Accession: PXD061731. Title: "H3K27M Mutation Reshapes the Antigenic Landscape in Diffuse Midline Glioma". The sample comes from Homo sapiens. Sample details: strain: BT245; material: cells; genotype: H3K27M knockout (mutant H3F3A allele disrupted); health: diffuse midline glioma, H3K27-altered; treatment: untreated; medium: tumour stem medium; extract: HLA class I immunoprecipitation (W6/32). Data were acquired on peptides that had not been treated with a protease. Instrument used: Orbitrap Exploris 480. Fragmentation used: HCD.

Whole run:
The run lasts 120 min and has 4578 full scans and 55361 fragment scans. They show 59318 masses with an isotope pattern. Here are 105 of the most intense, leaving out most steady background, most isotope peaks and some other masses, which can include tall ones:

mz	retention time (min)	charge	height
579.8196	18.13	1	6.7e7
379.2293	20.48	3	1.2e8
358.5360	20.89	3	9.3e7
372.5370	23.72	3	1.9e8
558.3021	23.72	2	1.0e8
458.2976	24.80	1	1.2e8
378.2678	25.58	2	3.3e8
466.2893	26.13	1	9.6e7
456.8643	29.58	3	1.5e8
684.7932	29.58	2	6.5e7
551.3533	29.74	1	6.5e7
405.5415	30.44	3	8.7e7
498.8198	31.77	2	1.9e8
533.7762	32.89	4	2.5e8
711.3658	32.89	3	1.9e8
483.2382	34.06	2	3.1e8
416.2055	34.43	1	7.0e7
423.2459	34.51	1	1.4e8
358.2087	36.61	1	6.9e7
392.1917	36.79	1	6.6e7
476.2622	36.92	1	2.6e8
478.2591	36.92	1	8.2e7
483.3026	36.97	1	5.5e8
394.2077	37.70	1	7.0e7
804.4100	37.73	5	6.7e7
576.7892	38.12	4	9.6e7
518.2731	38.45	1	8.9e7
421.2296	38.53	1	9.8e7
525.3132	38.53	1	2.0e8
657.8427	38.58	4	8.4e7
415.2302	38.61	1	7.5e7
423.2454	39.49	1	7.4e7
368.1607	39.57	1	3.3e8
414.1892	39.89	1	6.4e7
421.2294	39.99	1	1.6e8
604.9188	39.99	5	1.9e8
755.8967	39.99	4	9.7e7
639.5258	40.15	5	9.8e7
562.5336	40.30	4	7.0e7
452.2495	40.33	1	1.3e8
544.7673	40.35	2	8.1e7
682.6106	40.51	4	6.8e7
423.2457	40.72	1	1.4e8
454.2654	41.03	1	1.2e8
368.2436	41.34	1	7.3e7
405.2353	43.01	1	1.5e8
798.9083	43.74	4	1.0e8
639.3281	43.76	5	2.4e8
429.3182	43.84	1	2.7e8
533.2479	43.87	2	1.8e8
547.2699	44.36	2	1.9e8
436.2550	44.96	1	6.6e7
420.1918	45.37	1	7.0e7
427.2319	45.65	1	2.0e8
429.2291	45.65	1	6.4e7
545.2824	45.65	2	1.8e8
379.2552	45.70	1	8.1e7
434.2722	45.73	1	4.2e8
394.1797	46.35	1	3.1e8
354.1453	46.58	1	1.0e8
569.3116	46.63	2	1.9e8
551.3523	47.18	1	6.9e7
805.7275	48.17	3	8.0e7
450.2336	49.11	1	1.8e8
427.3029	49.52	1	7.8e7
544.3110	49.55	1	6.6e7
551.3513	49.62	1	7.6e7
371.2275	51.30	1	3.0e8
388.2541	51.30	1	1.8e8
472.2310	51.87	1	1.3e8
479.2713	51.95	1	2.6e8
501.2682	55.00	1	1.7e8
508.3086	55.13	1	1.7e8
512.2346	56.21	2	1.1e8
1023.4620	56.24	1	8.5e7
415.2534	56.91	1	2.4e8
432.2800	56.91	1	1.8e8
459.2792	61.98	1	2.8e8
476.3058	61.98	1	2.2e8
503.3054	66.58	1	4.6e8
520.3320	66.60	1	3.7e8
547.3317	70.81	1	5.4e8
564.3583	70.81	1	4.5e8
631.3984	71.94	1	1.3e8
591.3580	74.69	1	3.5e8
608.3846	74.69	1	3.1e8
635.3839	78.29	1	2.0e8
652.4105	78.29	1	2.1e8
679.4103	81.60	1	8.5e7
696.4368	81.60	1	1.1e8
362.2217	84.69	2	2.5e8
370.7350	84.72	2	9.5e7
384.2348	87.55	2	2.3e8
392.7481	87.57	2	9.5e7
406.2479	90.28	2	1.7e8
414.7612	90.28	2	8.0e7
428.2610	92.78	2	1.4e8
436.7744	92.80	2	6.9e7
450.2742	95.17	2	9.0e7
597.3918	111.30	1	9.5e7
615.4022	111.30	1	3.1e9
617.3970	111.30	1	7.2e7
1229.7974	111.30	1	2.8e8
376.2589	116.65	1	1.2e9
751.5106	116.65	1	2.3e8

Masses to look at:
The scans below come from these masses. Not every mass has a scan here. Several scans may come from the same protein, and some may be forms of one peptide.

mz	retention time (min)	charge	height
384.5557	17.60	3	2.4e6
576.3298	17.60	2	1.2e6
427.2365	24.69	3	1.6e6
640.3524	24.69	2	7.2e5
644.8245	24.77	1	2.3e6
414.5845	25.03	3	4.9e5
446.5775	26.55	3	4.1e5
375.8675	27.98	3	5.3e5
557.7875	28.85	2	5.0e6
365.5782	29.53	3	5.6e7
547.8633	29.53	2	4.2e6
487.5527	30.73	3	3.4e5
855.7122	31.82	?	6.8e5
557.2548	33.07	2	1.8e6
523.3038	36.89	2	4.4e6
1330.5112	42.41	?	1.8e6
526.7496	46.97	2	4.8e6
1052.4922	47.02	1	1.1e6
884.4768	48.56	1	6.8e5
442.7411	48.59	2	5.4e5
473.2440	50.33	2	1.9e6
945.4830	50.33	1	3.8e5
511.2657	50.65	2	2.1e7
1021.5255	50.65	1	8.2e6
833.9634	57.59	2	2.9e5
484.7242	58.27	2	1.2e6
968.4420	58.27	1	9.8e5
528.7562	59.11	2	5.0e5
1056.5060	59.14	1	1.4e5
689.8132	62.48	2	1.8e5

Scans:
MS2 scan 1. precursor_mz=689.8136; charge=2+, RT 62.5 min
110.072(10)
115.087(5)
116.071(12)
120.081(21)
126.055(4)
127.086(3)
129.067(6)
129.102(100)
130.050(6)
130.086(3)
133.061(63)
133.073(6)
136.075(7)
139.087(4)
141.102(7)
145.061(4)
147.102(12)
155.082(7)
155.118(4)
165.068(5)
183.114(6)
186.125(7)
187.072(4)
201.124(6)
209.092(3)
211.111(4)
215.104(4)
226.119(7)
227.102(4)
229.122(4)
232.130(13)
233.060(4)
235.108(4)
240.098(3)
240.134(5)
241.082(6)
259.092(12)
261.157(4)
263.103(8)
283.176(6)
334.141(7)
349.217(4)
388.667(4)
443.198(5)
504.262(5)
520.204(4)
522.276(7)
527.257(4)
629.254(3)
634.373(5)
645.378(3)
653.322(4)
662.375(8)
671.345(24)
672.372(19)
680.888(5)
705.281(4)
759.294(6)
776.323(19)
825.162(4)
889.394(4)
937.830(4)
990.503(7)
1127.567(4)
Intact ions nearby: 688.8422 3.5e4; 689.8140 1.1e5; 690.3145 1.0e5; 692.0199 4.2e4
Explained peaks: 133.06 y1; 232.13 y2; 263.10 b2; 334.14 b3; 520.20 b5; 705.28 b7; 776.32 b8; 215.10 y2-NH3; 759.29 b8-NH3; 235.11 a2; 120.08 immonium F
Top hit: FDAADANAIEEVN
Estimated probability: 99%
Lower-ranked matches: none in contention
Protein: Cytoplasmic dynein 1 heavy chain 1 (DYNC1H1, Q14204)

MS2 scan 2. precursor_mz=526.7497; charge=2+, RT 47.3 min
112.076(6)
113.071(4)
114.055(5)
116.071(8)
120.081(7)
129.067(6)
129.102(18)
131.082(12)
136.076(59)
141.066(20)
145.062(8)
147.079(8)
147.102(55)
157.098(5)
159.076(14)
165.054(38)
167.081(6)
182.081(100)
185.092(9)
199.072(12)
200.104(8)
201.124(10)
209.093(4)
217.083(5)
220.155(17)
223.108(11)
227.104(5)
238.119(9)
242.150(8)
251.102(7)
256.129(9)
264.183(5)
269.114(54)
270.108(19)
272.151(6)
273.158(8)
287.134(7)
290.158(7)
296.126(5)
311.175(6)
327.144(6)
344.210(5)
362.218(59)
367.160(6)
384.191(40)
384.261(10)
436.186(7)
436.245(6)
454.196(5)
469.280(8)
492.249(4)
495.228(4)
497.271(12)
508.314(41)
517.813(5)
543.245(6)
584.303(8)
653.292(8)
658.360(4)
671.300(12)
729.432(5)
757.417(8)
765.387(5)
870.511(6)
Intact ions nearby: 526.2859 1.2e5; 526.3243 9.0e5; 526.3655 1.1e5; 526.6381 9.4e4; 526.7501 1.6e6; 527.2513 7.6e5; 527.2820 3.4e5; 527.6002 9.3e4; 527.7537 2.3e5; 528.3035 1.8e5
Explained peaks: 182.08 y1; 269.11 y2; 159.08 b2; 543.25 b6; 671.30 b7; 251.10 y2-H2O; 492.25 y4-H2O; 141.07 b2-H2O; 270.11 b3-H2O; 367.16 b4-H2O; 454.20 b5-H2O; 653.29 b7-H2O; 131.08 a2; 238.12 internal PSA-H2O; 256.13 internal PSA; 287.13 internal SAQ; 384.19 internal PSAQ; 497.27 internal PSAQL; 584.30 internal PSAQLS; 136.08 immonium Y
Top hit: ASEPSAQLSY
Estimated probability: 99%
Lower-ranked matches: none in contention
Protein: Exocyst complex component 4 (EXOC4, Q96A65)

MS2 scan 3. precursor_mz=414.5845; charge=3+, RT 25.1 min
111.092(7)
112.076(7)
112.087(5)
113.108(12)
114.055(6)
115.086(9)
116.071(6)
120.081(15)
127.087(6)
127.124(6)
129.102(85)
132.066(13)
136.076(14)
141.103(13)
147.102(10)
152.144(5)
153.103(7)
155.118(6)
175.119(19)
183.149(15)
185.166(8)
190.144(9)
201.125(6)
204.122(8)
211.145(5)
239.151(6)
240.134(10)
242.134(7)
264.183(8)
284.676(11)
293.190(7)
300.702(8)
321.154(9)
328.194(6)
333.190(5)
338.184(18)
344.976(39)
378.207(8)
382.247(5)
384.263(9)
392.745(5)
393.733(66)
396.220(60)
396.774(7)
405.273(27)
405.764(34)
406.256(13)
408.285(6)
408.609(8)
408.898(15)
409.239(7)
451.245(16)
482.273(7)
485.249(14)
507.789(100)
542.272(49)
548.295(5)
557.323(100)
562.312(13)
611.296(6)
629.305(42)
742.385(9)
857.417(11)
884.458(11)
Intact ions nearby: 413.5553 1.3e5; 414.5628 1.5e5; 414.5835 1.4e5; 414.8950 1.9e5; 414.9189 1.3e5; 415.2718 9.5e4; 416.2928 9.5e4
Explained peaks: 175.12 y1; 300.70 y5 2+; 393.73 y7 2+; 451.25 y8 2+; 507.79 y9 2+; 557.32 y10 2+; 884.46 y8-NH3; 211.15 b2-NH3; 112.09 immonium R-NH3
Top hit: KVIDGERVIGR
Estimated probability: 99%
Lower-ranked matches: none in contention
Protein: Leucine-rich repeat-containing protein 61 (LRRC61, Q9BV99)

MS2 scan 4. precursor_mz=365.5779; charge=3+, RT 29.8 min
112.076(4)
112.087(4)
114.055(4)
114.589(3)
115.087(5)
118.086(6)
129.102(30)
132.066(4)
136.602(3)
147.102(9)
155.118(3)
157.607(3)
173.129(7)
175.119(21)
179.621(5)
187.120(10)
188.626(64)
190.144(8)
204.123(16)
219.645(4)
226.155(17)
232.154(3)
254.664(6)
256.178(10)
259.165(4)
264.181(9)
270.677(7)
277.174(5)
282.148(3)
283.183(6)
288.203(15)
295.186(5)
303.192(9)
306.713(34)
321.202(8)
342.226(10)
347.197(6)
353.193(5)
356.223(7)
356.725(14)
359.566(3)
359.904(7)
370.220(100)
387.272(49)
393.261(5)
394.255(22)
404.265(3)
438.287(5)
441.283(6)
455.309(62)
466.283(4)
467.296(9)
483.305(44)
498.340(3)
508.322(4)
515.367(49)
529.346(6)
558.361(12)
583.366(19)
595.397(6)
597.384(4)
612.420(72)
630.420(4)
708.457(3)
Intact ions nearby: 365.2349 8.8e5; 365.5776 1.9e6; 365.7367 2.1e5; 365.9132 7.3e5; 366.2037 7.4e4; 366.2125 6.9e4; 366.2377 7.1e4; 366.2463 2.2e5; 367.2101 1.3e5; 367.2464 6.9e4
Explained peaks: 175.12 y1; 288.20 y2; 387.27 y3; 515.37 y4; 612.42 y5; 306.71 y5 2+; 256.18 b2; 370.22 b3; 483.31 b4; 708.46 b6; 404.27 b7 2+; 498.34 y4-NH3; 595.40 y5-NH3; 353.19 b3-NH3; 466.28 b4-NH3; 342.23 a3; 455.31 a4; 359.90 parent-NH3 3+; 226.16 internal PK; 112.09 immonium R-NH3
Top hit: RVNIPKVLR
Estimated probability: 99%
Lower-ranked matches: none in contention
Protein: Clathrin heavy chain 1 (CLTC, Q00610) (or a close relative)

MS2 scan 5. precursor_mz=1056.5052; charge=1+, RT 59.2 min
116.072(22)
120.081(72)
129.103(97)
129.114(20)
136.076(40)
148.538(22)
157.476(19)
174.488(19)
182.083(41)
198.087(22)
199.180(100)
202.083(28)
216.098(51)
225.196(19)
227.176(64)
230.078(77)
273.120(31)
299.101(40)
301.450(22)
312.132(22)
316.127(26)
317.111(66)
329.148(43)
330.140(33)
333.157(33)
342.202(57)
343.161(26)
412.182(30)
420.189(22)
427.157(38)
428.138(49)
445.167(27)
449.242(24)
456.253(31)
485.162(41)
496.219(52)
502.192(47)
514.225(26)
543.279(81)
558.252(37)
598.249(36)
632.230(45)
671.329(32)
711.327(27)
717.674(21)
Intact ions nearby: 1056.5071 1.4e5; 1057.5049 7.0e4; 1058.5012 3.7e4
Explained peaks: 182.08 y1; 329.15 y2; 514.23 y4; 227.18 b2; 342.20 b3; 456.25 b4; 543.28 b5; 671.33 b6; 496.22 y4-H2O; 711.33 b7-NH3; 199.18 a2; 273.12 internal SQG; 299.10 internal DNS-H2O; 312.13 internal NSQ-H2O; 317.11 internal DNS; 330.14 internal NSQ; 333.16 internal QGF; 343.16 internal IDN; 420.19 internal SQGF; 445.17 internal DNSQ; 120.08 immonium F; 136.08 immonium Y
Top hit: IIDNSQGFY
Estimated probability: 99%
Lower-ranked matches: none in contention
Protein: Phosphoserine aminotransferase (PSAT1, Q9Y617)

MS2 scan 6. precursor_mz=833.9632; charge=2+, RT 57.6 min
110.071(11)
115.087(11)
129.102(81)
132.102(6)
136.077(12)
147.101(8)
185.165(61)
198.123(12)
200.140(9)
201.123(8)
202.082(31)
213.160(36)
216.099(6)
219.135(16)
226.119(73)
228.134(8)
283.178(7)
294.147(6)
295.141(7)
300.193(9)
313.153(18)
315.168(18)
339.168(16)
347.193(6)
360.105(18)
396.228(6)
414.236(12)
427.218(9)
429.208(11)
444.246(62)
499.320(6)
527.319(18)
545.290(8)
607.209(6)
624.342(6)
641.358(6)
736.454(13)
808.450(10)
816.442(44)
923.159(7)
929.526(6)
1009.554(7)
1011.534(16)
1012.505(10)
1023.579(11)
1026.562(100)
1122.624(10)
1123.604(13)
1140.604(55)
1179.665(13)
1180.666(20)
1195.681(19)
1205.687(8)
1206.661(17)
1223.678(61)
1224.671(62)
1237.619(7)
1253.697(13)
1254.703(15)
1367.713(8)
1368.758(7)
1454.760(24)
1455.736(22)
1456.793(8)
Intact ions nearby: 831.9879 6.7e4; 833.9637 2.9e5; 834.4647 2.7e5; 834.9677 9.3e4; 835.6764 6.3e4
Explained peaks: nothing assigned
Top hit: unknown

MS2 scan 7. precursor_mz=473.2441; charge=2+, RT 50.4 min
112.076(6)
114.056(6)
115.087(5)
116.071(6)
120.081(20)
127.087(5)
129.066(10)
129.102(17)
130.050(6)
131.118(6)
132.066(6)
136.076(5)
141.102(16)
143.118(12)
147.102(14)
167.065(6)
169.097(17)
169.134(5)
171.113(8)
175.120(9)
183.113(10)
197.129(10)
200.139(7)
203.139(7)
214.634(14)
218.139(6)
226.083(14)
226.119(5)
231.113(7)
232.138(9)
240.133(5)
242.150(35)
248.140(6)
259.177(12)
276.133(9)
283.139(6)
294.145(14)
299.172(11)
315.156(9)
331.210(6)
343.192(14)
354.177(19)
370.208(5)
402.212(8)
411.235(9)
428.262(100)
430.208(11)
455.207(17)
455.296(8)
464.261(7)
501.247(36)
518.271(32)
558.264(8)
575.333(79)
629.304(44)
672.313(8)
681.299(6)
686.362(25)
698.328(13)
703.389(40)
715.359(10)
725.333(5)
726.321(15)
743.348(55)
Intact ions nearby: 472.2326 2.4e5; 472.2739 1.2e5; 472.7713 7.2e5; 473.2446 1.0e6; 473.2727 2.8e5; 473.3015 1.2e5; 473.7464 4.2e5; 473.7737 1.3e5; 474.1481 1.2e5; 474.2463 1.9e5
Explained peaks: 203.14 y2; 169.10 b2; 240.13 b3; 354.18 b5; 501.25 b6; 629.30 b7; 743.35 b8; 299.17 y3-H2O; 725.33 b8-H2O; 726.32 b8-NH3; 141.10 a2; 226.12 internal PAG; 283.14 internal PAGG; 430.21 internal PAGGF; 558.26 internal PAGGFQ; 120.08 immonium F
Top hit: APAGGFQNIA
Estimated probability: 90%
Lower-ranked matches: none in contention
Protein: tRNA (guanine-N(7)-)-methyltransferase (METTL1, Q9UBP6)

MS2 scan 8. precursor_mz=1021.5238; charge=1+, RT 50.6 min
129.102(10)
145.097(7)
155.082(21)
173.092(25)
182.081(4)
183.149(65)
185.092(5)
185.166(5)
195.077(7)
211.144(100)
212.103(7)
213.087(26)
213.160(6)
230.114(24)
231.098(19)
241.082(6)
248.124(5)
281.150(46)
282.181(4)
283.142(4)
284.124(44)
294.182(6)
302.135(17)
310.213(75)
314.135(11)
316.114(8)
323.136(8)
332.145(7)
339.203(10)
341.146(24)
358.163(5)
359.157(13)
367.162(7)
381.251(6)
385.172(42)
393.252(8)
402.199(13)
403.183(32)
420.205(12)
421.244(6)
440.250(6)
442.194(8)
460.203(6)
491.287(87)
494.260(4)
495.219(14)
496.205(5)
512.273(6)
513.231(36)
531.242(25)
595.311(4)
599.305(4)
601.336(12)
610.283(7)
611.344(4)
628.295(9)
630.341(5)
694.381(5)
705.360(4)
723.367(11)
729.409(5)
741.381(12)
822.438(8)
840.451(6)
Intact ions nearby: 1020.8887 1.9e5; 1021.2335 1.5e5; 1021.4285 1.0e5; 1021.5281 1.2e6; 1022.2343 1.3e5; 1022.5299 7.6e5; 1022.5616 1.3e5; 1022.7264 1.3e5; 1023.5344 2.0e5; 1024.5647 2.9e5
Explained peaks: 182.08 y1; 281.15 y2; 491.29 y4; 173.09 b2; 302.14 b3; 403.18 b4; 531.24 b5; 628.30 b6; 741.38 b7; 840.45 b8; 385.17 b4-H2O; 513.23 b5-H2O; 610.28 b6-H2O; 723.37 b7-H2O; 822.44 b8-H2O; 145.10 a2; 310.21 internal PIV; 314.14 internal TET-H2O; 332.15 internal TET; 339.20 internal QPI; 341.15 internal ETQ-H2O; 359.16 internal ETQ; 440.25 internal TQPI; 460.20 internal TETQ
Top hit: ATETQPIVY
Estimated probability: 99%
Lower-ranked matches: none in contention
Protein: Clathrin heavy chain 1 (CLTC, Q00610)

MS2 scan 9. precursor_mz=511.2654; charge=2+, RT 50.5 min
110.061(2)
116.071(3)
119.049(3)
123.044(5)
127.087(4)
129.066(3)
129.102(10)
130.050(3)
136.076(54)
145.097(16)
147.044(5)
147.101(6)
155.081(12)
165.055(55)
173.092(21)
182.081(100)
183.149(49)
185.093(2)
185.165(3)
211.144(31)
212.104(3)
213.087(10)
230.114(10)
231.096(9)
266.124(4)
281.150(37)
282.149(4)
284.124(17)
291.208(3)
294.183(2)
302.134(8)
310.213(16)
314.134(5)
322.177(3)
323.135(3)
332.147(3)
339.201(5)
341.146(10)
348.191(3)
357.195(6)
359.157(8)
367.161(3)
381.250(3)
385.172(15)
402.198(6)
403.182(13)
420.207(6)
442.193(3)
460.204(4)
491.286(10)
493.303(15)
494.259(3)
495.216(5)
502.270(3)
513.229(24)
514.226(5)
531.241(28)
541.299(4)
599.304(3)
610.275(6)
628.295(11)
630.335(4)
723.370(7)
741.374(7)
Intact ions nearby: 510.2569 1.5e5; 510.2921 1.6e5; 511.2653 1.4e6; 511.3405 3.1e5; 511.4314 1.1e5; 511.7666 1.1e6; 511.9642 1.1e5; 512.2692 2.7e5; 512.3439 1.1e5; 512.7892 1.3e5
Same neutral mass as scan 8, in a different charge state and at about the same time. The peaks in common include that scan's b3, b4, b5, b6, b7, y1, y2 and y4.
Explained peaks: 182.08 y1; 281.15 y2; 491.29 y4; 173.09 b2; 302.13 b3; 403.18 b4; 531.24 b5; 628.30 b6; 741.37 b7; 155.08 b2-H2O; 284.12 b3-H2O; 385.17 b4-H2O; 513.23 b5-H2O; 723.37 b7-H2O; 145.10 a2; 183.15 internal PI-CO; 211.14 internal PI; 212.10 internal TQ-H2O; 213.09 internal TE-H2O; 230.11 internal TQ; 231.10 internal TE; 310.21 internal PIV; 314.13 internal TET-H2O; 332.15 internal TET; 339.20 internal QPI; 341.15 internal ETQ-H2O; 359.16 internal ETQ; 460.20 internal TETQ; 136.08 immonium Y
Top hit: ATETQPIVY
Estimated probability: 99%
Lower-ranked matches: none in contention
Protein: Clathrin heavy chain 1 (CLTC, Q00610)

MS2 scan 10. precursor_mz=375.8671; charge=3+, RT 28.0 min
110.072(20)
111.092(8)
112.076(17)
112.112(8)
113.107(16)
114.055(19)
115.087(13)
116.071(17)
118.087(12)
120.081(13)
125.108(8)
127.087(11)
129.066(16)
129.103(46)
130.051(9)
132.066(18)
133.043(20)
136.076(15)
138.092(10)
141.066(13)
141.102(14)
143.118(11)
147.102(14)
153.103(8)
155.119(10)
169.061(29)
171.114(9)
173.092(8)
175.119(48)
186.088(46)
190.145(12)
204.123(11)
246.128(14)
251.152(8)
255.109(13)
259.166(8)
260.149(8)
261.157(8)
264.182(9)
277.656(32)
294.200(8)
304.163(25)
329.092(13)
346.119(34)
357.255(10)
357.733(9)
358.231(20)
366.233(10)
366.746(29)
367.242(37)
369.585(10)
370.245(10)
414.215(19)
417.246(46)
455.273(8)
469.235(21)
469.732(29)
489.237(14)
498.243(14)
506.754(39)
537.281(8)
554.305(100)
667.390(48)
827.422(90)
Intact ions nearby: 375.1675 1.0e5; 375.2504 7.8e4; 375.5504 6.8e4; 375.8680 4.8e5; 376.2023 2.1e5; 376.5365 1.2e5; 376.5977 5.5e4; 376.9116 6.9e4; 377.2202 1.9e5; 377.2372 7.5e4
Explained peaks: 175.12 y1; 304.16 y2; 417.25 y3; 554.31 y4; 277.66 y4 2+; 667.39 y5; 827.42 y6; 414.22 y6 2+; 506.75 y8 2+; 171.11 b2; 537.28 y4-NH3; 469.24 y7-H2O 2+; 469.73 y7-NH3 2+; 498.24 y8-NH3 2+; 153.10 b2-H2O; 143.12 a2; 186.09 internal GQ; 251.15 internal IH; 346.12 internal GQC[Carbamidomethyl]; 110.07 immonium H; 133.04 immonium C(cam)
Top hit: IGQC[Carbamidomethyl]IHIER
Estimated probability: 99%
Lower-ranked matches: none in contention
Protein: Retrotransposon-derived protein PEG10 (PEG10, Q86TG7)

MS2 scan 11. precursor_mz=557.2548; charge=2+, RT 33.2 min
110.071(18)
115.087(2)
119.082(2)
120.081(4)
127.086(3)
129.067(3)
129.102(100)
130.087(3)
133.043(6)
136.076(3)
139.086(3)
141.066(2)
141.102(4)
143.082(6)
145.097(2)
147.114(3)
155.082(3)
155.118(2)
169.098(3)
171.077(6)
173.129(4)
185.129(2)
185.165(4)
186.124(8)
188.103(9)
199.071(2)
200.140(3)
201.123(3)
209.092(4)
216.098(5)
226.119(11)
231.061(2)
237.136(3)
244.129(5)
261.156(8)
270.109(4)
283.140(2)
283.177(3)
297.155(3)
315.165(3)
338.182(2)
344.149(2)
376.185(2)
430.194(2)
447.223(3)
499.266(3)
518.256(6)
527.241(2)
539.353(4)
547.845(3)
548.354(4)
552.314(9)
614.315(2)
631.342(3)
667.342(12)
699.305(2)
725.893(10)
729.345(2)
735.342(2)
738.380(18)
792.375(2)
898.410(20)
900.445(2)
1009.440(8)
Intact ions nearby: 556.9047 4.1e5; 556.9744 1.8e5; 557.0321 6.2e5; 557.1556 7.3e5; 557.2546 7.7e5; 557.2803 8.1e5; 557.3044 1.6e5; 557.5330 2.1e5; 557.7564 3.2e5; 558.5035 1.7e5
Explained peaks: 338.18 y2; 552.31 y4; 667.34 y5; 738.38 y6; 898.41 y7; 216.10 b2; 199.07 b2-NH3; 188.10 a2; 133.04 immonium C(cam); 136.08 immonium Y
Top hit: NTC[Carbamidomethyl]ADTLRY
Estimated probability: 99%
Lower-ranked matches: none in contention
Protein: E3 ubiquitin ligase RNF157 (RNF157, Q96PX1)

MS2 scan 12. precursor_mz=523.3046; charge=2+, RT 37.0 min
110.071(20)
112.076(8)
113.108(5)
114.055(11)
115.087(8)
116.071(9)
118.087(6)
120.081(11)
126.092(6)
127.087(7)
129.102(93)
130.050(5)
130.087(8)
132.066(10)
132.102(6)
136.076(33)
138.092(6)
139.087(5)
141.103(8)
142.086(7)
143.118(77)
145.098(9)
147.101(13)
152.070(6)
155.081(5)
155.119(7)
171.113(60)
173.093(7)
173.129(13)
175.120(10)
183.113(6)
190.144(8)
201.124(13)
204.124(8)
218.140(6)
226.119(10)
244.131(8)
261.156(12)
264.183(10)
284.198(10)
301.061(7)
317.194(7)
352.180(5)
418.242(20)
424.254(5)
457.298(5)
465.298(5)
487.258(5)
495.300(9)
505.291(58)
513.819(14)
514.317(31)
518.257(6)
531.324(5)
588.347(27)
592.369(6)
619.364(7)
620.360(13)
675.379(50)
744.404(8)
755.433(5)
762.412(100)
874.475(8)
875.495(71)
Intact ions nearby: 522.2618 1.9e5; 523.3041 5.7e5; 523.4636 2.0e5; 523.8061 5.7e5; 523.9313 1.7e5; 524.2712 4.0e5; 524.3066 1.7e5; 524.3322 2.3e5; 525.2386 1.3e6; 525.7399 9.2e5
Explained peaks: 175.12 y1; 317.19 y3; 418.24 y4; 531.32 y5; 588.35 y6; 675.38 y7; 762.41 y8; 875.50 y9; 171.11 b2; 284.20 b3; 744.40 y8-H2O; 143.12 a2; 145.10 internal TA-CO; 155.08 internal TA-H2O; 173.09 internal TA; 173.13 internal LS-CO; 183.11 internal LS-H2O; 201.12 internal LS; 226.12 internal TAA-H2O; 244.13 internal TAA
Top hit: AVLSSGLTAAR
Estimated probability: 99%
Lower-ranked matches: none in contention
Protein: Casein kinase II subunit alpha' (CSNK2A2, P19784)

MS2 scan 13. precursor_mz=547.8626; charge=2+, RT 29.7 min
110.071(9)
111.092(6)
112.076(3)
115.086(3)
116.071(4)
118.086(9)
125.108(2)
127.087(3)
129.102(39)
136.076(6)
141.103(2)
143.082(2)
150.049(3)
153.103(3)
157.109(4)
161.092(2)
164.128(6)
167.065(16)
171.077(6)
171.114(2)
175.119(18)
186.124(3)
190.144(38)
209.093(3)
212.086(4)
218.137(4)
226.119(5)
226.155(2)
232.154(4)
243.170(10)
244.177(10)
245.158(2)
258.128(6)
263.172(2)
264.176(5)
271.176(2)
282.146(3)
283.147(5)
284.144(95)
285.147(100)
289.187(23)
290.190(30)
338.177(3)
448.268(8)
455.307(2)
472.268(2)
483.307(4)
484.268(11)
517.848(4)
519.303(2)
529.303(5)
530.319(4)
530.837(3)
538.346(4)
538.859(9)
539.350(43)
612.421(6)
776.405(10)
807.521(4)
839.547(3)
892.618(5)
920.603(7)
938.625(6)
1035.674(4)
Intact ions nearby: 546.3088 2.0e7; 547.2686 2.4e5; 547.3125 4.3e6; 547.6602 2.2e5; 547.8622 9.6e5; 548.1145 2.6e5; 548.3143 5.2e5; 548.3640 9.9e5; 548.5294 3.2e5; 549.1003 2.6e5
The same neutral mass as scan 4, in a different charge state and at about the same time. Recurring here: scan 4's b4, y1 and y5.
Explained peaks: 175.12 y1; 612.42 y5; 839.55 y7; 938.63 y8; 483.31 b4; 807.52 b7; 920.60 b8; 157.11 y1-H2O; 271.18 y2-NH3; 455.31 a4; 538.86 parent-H2O 2+; 539.35 parent-NH3 2+
Top hit: RVNIPKVLR
Estimated probability: 99%
Lower-ranked matches: none in contention
Protein: Clathrin heavy chain 1 (CLTC, Q00610) (or a close relative)

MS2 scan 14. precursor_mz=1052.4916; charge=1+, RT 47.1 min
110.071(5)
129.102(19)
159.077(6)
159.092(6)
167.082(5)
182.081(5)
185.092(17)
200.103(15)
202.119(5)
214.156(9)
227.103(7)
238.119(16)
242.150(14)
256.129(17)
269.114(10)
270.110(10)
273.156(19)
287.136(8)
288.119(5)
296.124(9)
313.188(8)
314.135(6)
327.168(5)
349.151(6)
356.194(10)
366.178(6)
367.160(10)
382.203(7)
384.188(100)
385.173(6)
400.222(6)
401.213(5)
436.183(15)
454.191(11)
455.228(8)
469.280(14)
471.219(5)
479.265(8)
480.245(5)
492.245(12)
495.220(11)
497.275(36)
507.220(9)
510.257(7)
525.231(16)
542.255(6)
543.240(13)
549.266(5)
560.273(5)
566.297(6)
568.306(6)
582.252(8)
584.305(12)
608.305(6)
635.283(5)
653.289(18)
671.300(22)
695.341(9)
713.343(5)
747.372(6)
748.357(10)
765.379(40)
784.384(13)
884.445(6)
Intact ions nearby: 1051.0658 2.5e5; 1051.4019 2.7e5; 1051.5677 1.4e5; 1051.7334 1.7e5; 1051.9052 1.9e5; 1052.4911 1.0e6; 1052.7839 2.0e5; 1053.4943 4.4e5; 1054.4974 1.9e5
The same neutral mass as scan 2, in a different charge state and at about the same time. Recurring here: that scan's b2, b6, b7, y1 and y2.
Explained peaks: 182.08 y1; 269.11 y2; 510.26 y4; 765.38 y7; 159.08 b2; 288.12 b3; 385.17 b4; 543.24 b6; 671.30 b7; 784.38 b8; 492.25 y4-H2O; 747.37 y7-H2O; 748.36 y7-NH3; 454.19 b5-H2O; 525.23 b6-H2O; 653.29 b7-H2O; 238.12 internal PSA-H2O; 256.13 internal PSA; 287.14 internal SAQ; 296.12 internal SEP-H2O; 313.19 internal AQL; 314.14 internal SEP; 384.19 internal PSAQ; 400.22 internal SAQL; 497.28 internal PSAQL; 584.31 internal PSAQLS
Top hit: ASEPSAQLSY
Estimated probability: 99%
Lower-ranked matches: none in contention
Protein: Exocyst complex component 4 (EXOC4, Q96A65)

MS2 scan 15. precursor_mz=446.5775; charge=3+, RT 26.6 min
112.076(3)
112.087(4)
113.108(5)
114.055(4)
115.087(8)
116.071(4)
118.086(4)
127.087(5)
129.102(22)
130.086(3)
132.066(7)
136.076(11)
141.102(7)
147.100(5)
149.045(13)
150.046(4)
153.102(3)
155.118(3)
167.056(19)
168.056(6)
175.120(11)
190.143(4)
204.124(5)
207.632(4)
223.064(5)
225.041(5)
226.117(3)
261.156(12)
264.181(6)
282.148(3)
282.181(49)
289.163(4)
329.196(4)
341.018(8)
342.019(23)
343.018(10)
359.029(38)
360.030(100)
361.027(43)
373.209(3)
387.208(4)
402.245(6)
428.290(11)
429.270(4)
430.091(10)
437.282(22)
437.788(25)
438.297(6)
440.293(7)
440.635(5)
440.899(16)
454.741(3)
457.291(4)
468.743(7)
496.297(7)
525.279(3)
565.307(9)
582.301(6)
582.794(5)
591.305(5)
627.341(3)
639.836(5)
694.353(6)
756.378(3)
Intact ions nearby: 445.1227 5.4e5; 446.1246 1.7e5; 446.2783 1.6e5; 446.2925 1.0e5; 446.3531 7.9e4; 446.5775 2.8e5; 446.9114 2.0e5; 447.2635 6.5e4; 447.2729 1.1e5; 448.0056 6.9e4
Explained peaks: 175.12 y1; 289.16 y2; 402.25 y3; 565.31 y4; 694.35 y5; 591.31 y9 2+; 207.63 b3 2+; 387.21 b6 2+; 468.74 b7 2+; 525.28 b8 2+; 582.30 b9 2+; 582.79 y9-NH3 2+; 496.30 b4-NH3; 627.34 b5-NH3; 756.38 b6-NH3; 440.90 parent-NH3 3+; 112.09 immonium R-NH3; 136.08 immonium Y
Top hit: RTRVMEYINR
Estimated probability: 99%
Lower-ranked matches: none in contention
Protein: Clathrin heavy chain 1 (CLTC, Q00610)

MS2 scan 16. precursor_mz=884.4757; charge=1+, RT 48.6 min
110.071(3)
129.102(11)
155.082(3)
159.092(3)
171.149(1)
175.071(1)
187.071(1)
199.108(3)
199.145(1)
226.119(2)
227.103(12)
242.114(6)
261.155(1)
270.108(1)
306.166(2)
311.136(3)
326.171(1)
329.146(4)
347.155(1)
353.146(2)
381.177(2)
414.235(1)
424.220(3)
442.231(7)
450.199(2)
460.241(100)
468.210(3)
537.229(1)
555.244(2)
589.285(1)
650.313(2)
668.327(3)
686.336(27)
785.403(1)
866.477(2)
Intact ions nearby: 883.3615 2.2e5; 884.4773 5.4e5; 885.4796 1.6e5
Explained peaks: 306.17 y3; 460.24 y5; 589.29 y6; 686.34 y7; 785.40 y8; 199.15 b2; 442.23 y5-H2O; 668.33 y7-H2O; 171.15 a2; 155.08 internal PG; 175.07 internal SS; 199.11 internal PE-CO; 227.10 internal PE; 242.11 internal PGS; 326.17 internal VPE; 329.15 internal PGSS; 381.18 internal PEPG; 468.21 internal PEPGS; 555.24 internal PEPGSS
Top hit: VVPEPGSSL
Estimated probability: 95%
Lower-ranked matches: none in contention
Protein: Dihydropyrimidinase-related protein 1 (CRMP1, Q14194)

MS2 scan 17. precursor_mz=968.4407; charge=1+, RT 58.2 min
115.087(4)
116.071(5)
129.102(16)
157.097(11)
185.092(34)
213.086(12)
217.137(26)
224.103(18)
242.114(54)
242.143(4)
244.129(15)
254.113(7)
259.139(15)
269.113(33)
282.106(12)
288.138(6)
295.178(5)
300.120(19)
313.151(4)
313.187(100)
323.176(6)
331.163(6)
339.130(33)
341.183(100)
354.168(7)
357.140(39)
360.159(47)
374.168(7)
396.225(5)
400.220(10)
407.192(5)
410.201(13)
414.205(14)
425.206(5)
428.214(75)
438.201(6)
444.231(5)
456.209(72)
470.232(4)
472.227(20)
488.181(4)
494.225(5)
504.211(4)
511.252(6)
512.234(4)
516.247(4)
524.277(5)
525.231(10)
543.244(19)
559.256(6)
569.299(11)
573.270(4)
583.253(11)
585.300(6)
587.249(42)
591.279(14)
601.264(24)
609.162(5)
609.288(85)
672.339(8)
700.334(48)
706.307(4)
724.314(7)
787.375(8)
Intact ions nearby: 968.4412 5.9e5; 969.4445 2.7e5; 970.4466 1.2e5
Explained peaks: 269.11 y2; 425.21 y4; 512.23 y5; 609.29 y6; 724.31 y7; 360.16 b3; 601.26 b6; 700.33 b7; 407.19 y4-H2O; 494.23 y5-H2O; 591.28 y6-H2O; 706.31 y7-H2O; 583.25 b6-H2O; 217.14 a2; 573.27 a6; 672.34 a7; 224.10 internal PSG-H2O; 242.11 internal PSG; 244.13 internal SGV; 282.11 internal DPS-H2O; 300.12 internal DPS; 331.16 internal SGVS; 341.18 internal PSGV; 357.14 internal DPSG; 428.21 internal PSGVS
Top hit: MIDPSGVSY
Estimated probability: 99%
Lower-ranked matches: none in contention
Protein: Proteasome subunit alpha type-3 (PSMA3, P25788)

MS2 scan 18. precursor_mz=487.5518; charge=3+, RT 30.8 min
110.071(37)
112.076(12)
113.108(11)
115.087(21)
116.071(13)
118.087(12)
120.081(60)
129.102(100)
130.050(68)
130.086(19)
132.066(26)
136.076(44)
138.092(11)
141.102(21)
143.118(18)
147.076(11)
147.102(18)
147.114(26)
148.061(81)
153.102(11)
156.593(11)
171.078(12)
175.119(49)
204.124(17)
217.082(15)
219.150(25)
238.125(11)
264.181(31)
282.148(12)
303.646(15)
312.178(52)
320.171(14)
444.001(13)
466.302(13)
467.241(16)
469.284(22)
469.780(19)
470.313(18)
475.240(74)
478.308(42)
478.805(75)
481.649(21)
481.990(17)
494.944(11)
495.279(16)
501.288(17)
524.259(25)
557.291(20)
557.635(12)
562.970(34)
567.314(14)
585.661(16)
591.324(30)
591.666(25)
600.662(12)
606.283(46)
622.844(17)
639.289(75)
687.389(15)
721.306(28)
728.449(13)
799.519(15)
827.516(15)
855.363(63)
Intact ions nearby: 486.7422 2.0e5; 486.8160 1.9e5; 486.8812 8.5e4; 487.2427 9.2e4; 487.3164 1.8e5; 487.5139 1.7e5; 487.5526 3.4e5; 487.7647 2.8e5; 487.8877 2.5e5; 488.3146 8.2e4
Explained peaks: 175.12 y1; 312.18 y2; 156.59 y2 2+; 475.24 y3; 238.13 y3 2+; 606.28 y4; 303.65 y4 2+; 721.31 y5; 320.17 b2; 467.24 b3; 524.26 b4; 639.29 b5; 855.36 b7; 110.07 immonium H; 120.08 immonium F; 136.08 immonium Y
Top hit: RYFGDTDMYHR
Estimated probability: 99%
Lower-ranked matches: none in contention
Protein: DnaJ homolog subfamily B member 12 (DNAJB12, Q9NXW2)

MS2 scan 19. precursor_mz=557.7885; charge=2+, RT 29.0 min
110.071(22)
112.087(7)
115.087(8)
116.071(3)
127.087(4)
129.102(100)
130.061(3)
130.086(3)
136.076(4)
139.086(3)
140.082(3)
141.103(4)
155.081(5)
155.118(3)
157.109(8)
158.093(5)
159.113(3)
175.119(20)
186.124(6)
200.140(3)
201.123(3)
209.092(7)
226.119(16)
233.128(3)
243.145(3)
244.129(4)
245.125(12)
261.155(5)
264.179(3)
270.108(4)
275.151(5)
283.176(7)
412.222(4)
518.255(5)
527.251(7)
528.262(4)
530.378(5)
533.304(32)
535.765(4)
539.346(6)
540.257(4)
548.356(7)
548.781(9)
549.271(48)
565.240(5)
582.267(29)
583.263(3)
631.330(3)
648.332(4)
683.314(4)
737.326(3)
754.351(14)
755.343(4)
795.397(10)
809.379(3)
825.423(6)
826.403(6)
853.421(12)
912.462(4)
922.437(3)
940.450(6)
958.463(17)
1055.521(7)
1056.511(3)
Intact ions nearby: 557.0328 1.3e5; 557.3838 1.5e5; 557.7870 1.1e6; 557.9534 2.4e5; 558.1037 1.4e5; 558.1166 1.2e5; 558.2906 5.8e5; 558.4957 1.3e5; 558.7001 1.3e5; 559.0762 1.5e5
Explained peaks: 175.12 y1; 533.30 y5; 648.33 y6; 795.40 y7; 958.46 y8; 582.27 b4; 683.31 b5; 754.35 b6; 853.42 b7; 940.45 b8; 157.11 y1-H2O; 158.09 y1-NH3; 245.13 y2-NH3; 565.24 b4-NH3; 737.33 b6-NH3; 922.44 b8-H2O; 825.42 a7; 912.46 a8; 548.78 parent-H2O 2+; 549.27 parent-NH3 2+; 112.09 immonium R-NH3; 136.08 immonium Y
Top hit: RYFDTAVSR
Estimated probability: 99%
Lower-ranked matches: none in contention
Protein: HLA class I histocompatibility antigen, C alpha chain (HLA-C, P10321)

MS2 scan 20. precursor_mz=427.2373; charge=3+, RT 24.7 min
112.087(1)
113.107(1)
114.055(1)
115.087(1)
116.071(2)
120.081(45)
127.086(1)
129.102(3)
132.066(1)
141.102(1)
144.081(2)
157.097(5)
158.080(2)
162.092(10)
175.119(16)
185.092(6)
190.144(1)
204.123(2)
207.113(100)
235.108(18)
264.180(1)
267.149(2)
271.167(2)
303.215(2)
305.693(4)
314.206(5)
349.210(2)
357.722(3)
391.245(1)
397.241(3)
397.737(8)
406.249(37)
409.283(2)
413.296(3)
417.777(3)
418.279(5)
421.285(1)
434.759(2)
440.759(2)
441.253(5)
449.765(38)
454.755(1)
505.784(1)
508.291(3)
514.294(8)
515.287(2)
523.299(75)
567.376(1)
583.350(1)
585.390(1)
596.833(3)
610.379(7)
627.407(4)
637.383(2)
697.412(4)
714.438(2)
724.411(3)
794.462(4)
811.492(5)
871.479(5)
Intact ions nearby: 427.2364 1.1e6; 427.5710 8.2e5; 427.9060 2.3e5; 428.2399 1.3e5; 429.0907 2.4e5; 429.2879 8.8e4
Explained peaks: 175.12 y1; 303.22 y2; 627.41 y5; 314.21 y5 2+; 714.44 y6; 357.72 y6 2+; 811.49 y7; 406.25 y7 2+; 449.77 y8 2+; 523.30 y9 2+; 596.83 y10 2+; 235.11 b2; 610.38 y5-NH3; 305.69 y5-NH3 2+; 697.41 y6-NH3; 349.21 y6-NH3 2+; 794.46 y7-NH3; 397.24 y7-H2O 2+; 397.74 y7-NH3 2+; 440.76 y8-H2O 2+; 441.25 y8-NH3 2+; 514.29 y9-H2O 2+; 207.11 a2; 157.10 internal SP-CO; 185.09 internal SP; 637.38 internal PSPARK; 112.09 immonium R-NH3; 120.08 immonium F
Top hit: SFFSPSPARKR
Estimated probability: 99%
Lower-ranked matches: none in contention
Protein: Uracil-DNA glycosylase (UNG, P13051)

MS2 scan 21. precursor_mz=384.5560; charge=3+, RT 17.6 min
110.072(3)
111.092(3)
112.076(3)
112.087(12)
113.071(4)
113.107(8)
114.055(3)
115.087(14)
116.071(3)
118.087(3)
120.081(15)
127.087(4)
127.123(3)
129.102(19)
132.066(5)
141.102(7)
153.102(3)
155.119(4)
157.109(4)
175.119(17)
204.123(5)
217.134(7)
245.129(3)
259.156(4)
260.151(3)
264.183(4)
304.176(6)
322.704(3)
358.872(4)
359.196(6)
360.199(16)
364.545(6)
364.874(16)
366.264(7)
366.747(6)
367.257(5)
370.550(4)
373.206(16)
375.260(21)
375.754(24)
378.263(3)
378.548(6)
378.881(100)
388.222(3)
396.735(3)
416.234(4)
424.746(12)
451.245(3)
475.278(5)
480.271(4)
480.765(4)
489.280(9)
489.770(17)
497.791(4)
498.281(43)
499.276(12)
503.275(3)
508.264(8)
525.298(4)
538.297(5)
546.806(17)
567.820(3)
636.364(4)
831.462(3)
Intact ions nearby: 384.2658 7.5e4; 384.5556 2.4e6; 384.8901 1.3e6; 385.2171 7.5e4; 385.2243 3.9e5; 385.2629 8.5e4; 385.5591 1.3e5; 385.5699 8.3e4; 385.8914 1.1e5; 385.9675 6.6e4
Explained peaks: 175.12 y1; 360.20 y3; 322.70 y5 2+; 424.75 y7 2+; 498.28 y8 2+; 304.18 b2; 451.25 b3; 508.26 b4; 636.36 b5; 396.74 b6 2+; 489.28 b8 2+; 157.11 y1-H2O; 499.28 y4-NH3; 489.77 y8-NH3 2+; 388.22 b6-NH3 2+; 480.27 b8-H2O 2+; 480.77 b8-NH3 2+; 378.55 parent-H2O 3+; 378.88 parent-NH3 3+; 112.09 immonium R-NH3; 120.08 immonium F
Top hit: RFFGKRGQR
Estimated probability: 99%
Lower-ranked matches: none in contention
Protein: Calcium uptake protein 2, mitochondrial (MICU2, Q8IYU8)

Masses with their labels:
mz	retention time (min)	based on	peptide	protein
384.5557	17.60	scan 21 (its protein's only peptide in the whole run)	RFFGKRGQR	MICU2 (rests on one peptide)
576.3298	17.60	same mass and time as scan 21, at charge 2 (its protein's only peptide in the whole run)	RFFGKRGQR	MICU2 (rests on one peptide)
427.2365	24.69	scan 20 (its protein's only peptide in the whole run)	SFFSPSPARKR	UNG (rests on one peptide)
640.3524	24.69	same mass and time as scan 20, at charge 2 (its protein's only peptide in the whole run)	SFFSPSPARKR	UNG (rests on one peptide)
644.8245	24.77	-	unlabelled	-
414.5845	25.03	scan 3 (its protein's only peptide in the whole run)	KVIDGERVIGR	LRRC61 (rests on one peptide)
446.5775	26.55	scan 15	RTRVMEYINR	CLTC
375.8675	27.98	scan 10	IGQC[Carbamidomethyl]IHIER	PEG10
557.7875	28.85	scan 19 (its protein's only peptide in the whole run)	RYFDTAVSR	HLA-C (rests on one peptide)
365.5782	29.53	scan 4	RVNIPKVLR	CLTC (or a close relative)
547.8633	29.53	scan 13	RVNIPKVLR	CLTC (or a close relative)
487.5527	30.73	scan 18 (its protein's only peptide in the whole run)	RYFGDTDMYHR	DNAJB12 (rests on one peptide)
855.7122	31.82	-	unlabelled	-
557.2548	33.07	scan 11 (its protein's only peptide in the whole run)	NTC[Carbamidomethyl]ADTLRY	RNF157 (rests on one peptide)
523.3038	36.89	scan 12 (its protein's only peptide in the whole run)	AVLSSGLTAAR	CSNK2A2 (rests on one peptide)
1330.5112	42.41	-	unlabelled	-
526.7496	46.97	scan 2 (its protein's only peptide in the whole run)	ASEPSAQLSY	EXOC4 (rests on one peptide)
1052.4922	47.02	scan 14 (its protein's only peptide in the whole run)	ASEPSAQLSY	EXOC4 (rests on one peptide)
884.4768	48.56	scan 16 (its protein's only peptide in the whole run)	VVPEPGSSL	CRMP1 (rests on one peptide)
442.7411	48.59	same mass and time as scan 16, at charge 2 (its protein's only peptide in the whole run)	VVPEPGSSL	CRMP1 (rests on one peptide)
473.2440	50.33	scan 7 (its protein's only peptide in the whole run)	APAGGFQNIA	METTL1 (rests on one peptide)
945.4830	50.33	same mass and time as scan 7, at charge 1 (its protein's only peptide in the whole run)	APAGGFQNIA	METTL1 (rests on one peptide)
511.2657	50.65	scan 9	ATETQPIVY	CLTC
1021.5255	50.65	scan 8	ATETQPIVY	CLTC
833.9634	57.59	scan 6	unlabelled	-
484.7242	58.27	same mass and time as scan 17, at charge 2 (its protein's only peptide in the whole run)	MIDPSGVSY	PSMA3 (rests on one peptide)
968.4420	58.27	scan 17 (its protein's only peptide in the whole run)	MIDPSGVSY	PSMA3 (rests on one peptide)
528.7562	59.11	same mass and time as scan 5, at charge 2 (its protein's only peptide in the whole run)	IIDNSQGFY	PSAT1 (rests on one peptide)
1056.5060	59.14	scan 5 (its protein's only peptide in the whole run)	IIDNSQGFY	PSAT1 (rests on one peptide)
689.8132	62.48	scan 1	FDAADANAIEEVN	DYNC1H1

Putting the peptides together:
- Scans 4, 8, 9, 13 and 15: 3 peptides of Clathrin heavy chain 1 (CLTC, Q00610). These scans cover residues 1037-1046, 1342-1350 and 1626-1634 of its 1675 residues. 1 of the peptides could also come from a close relative.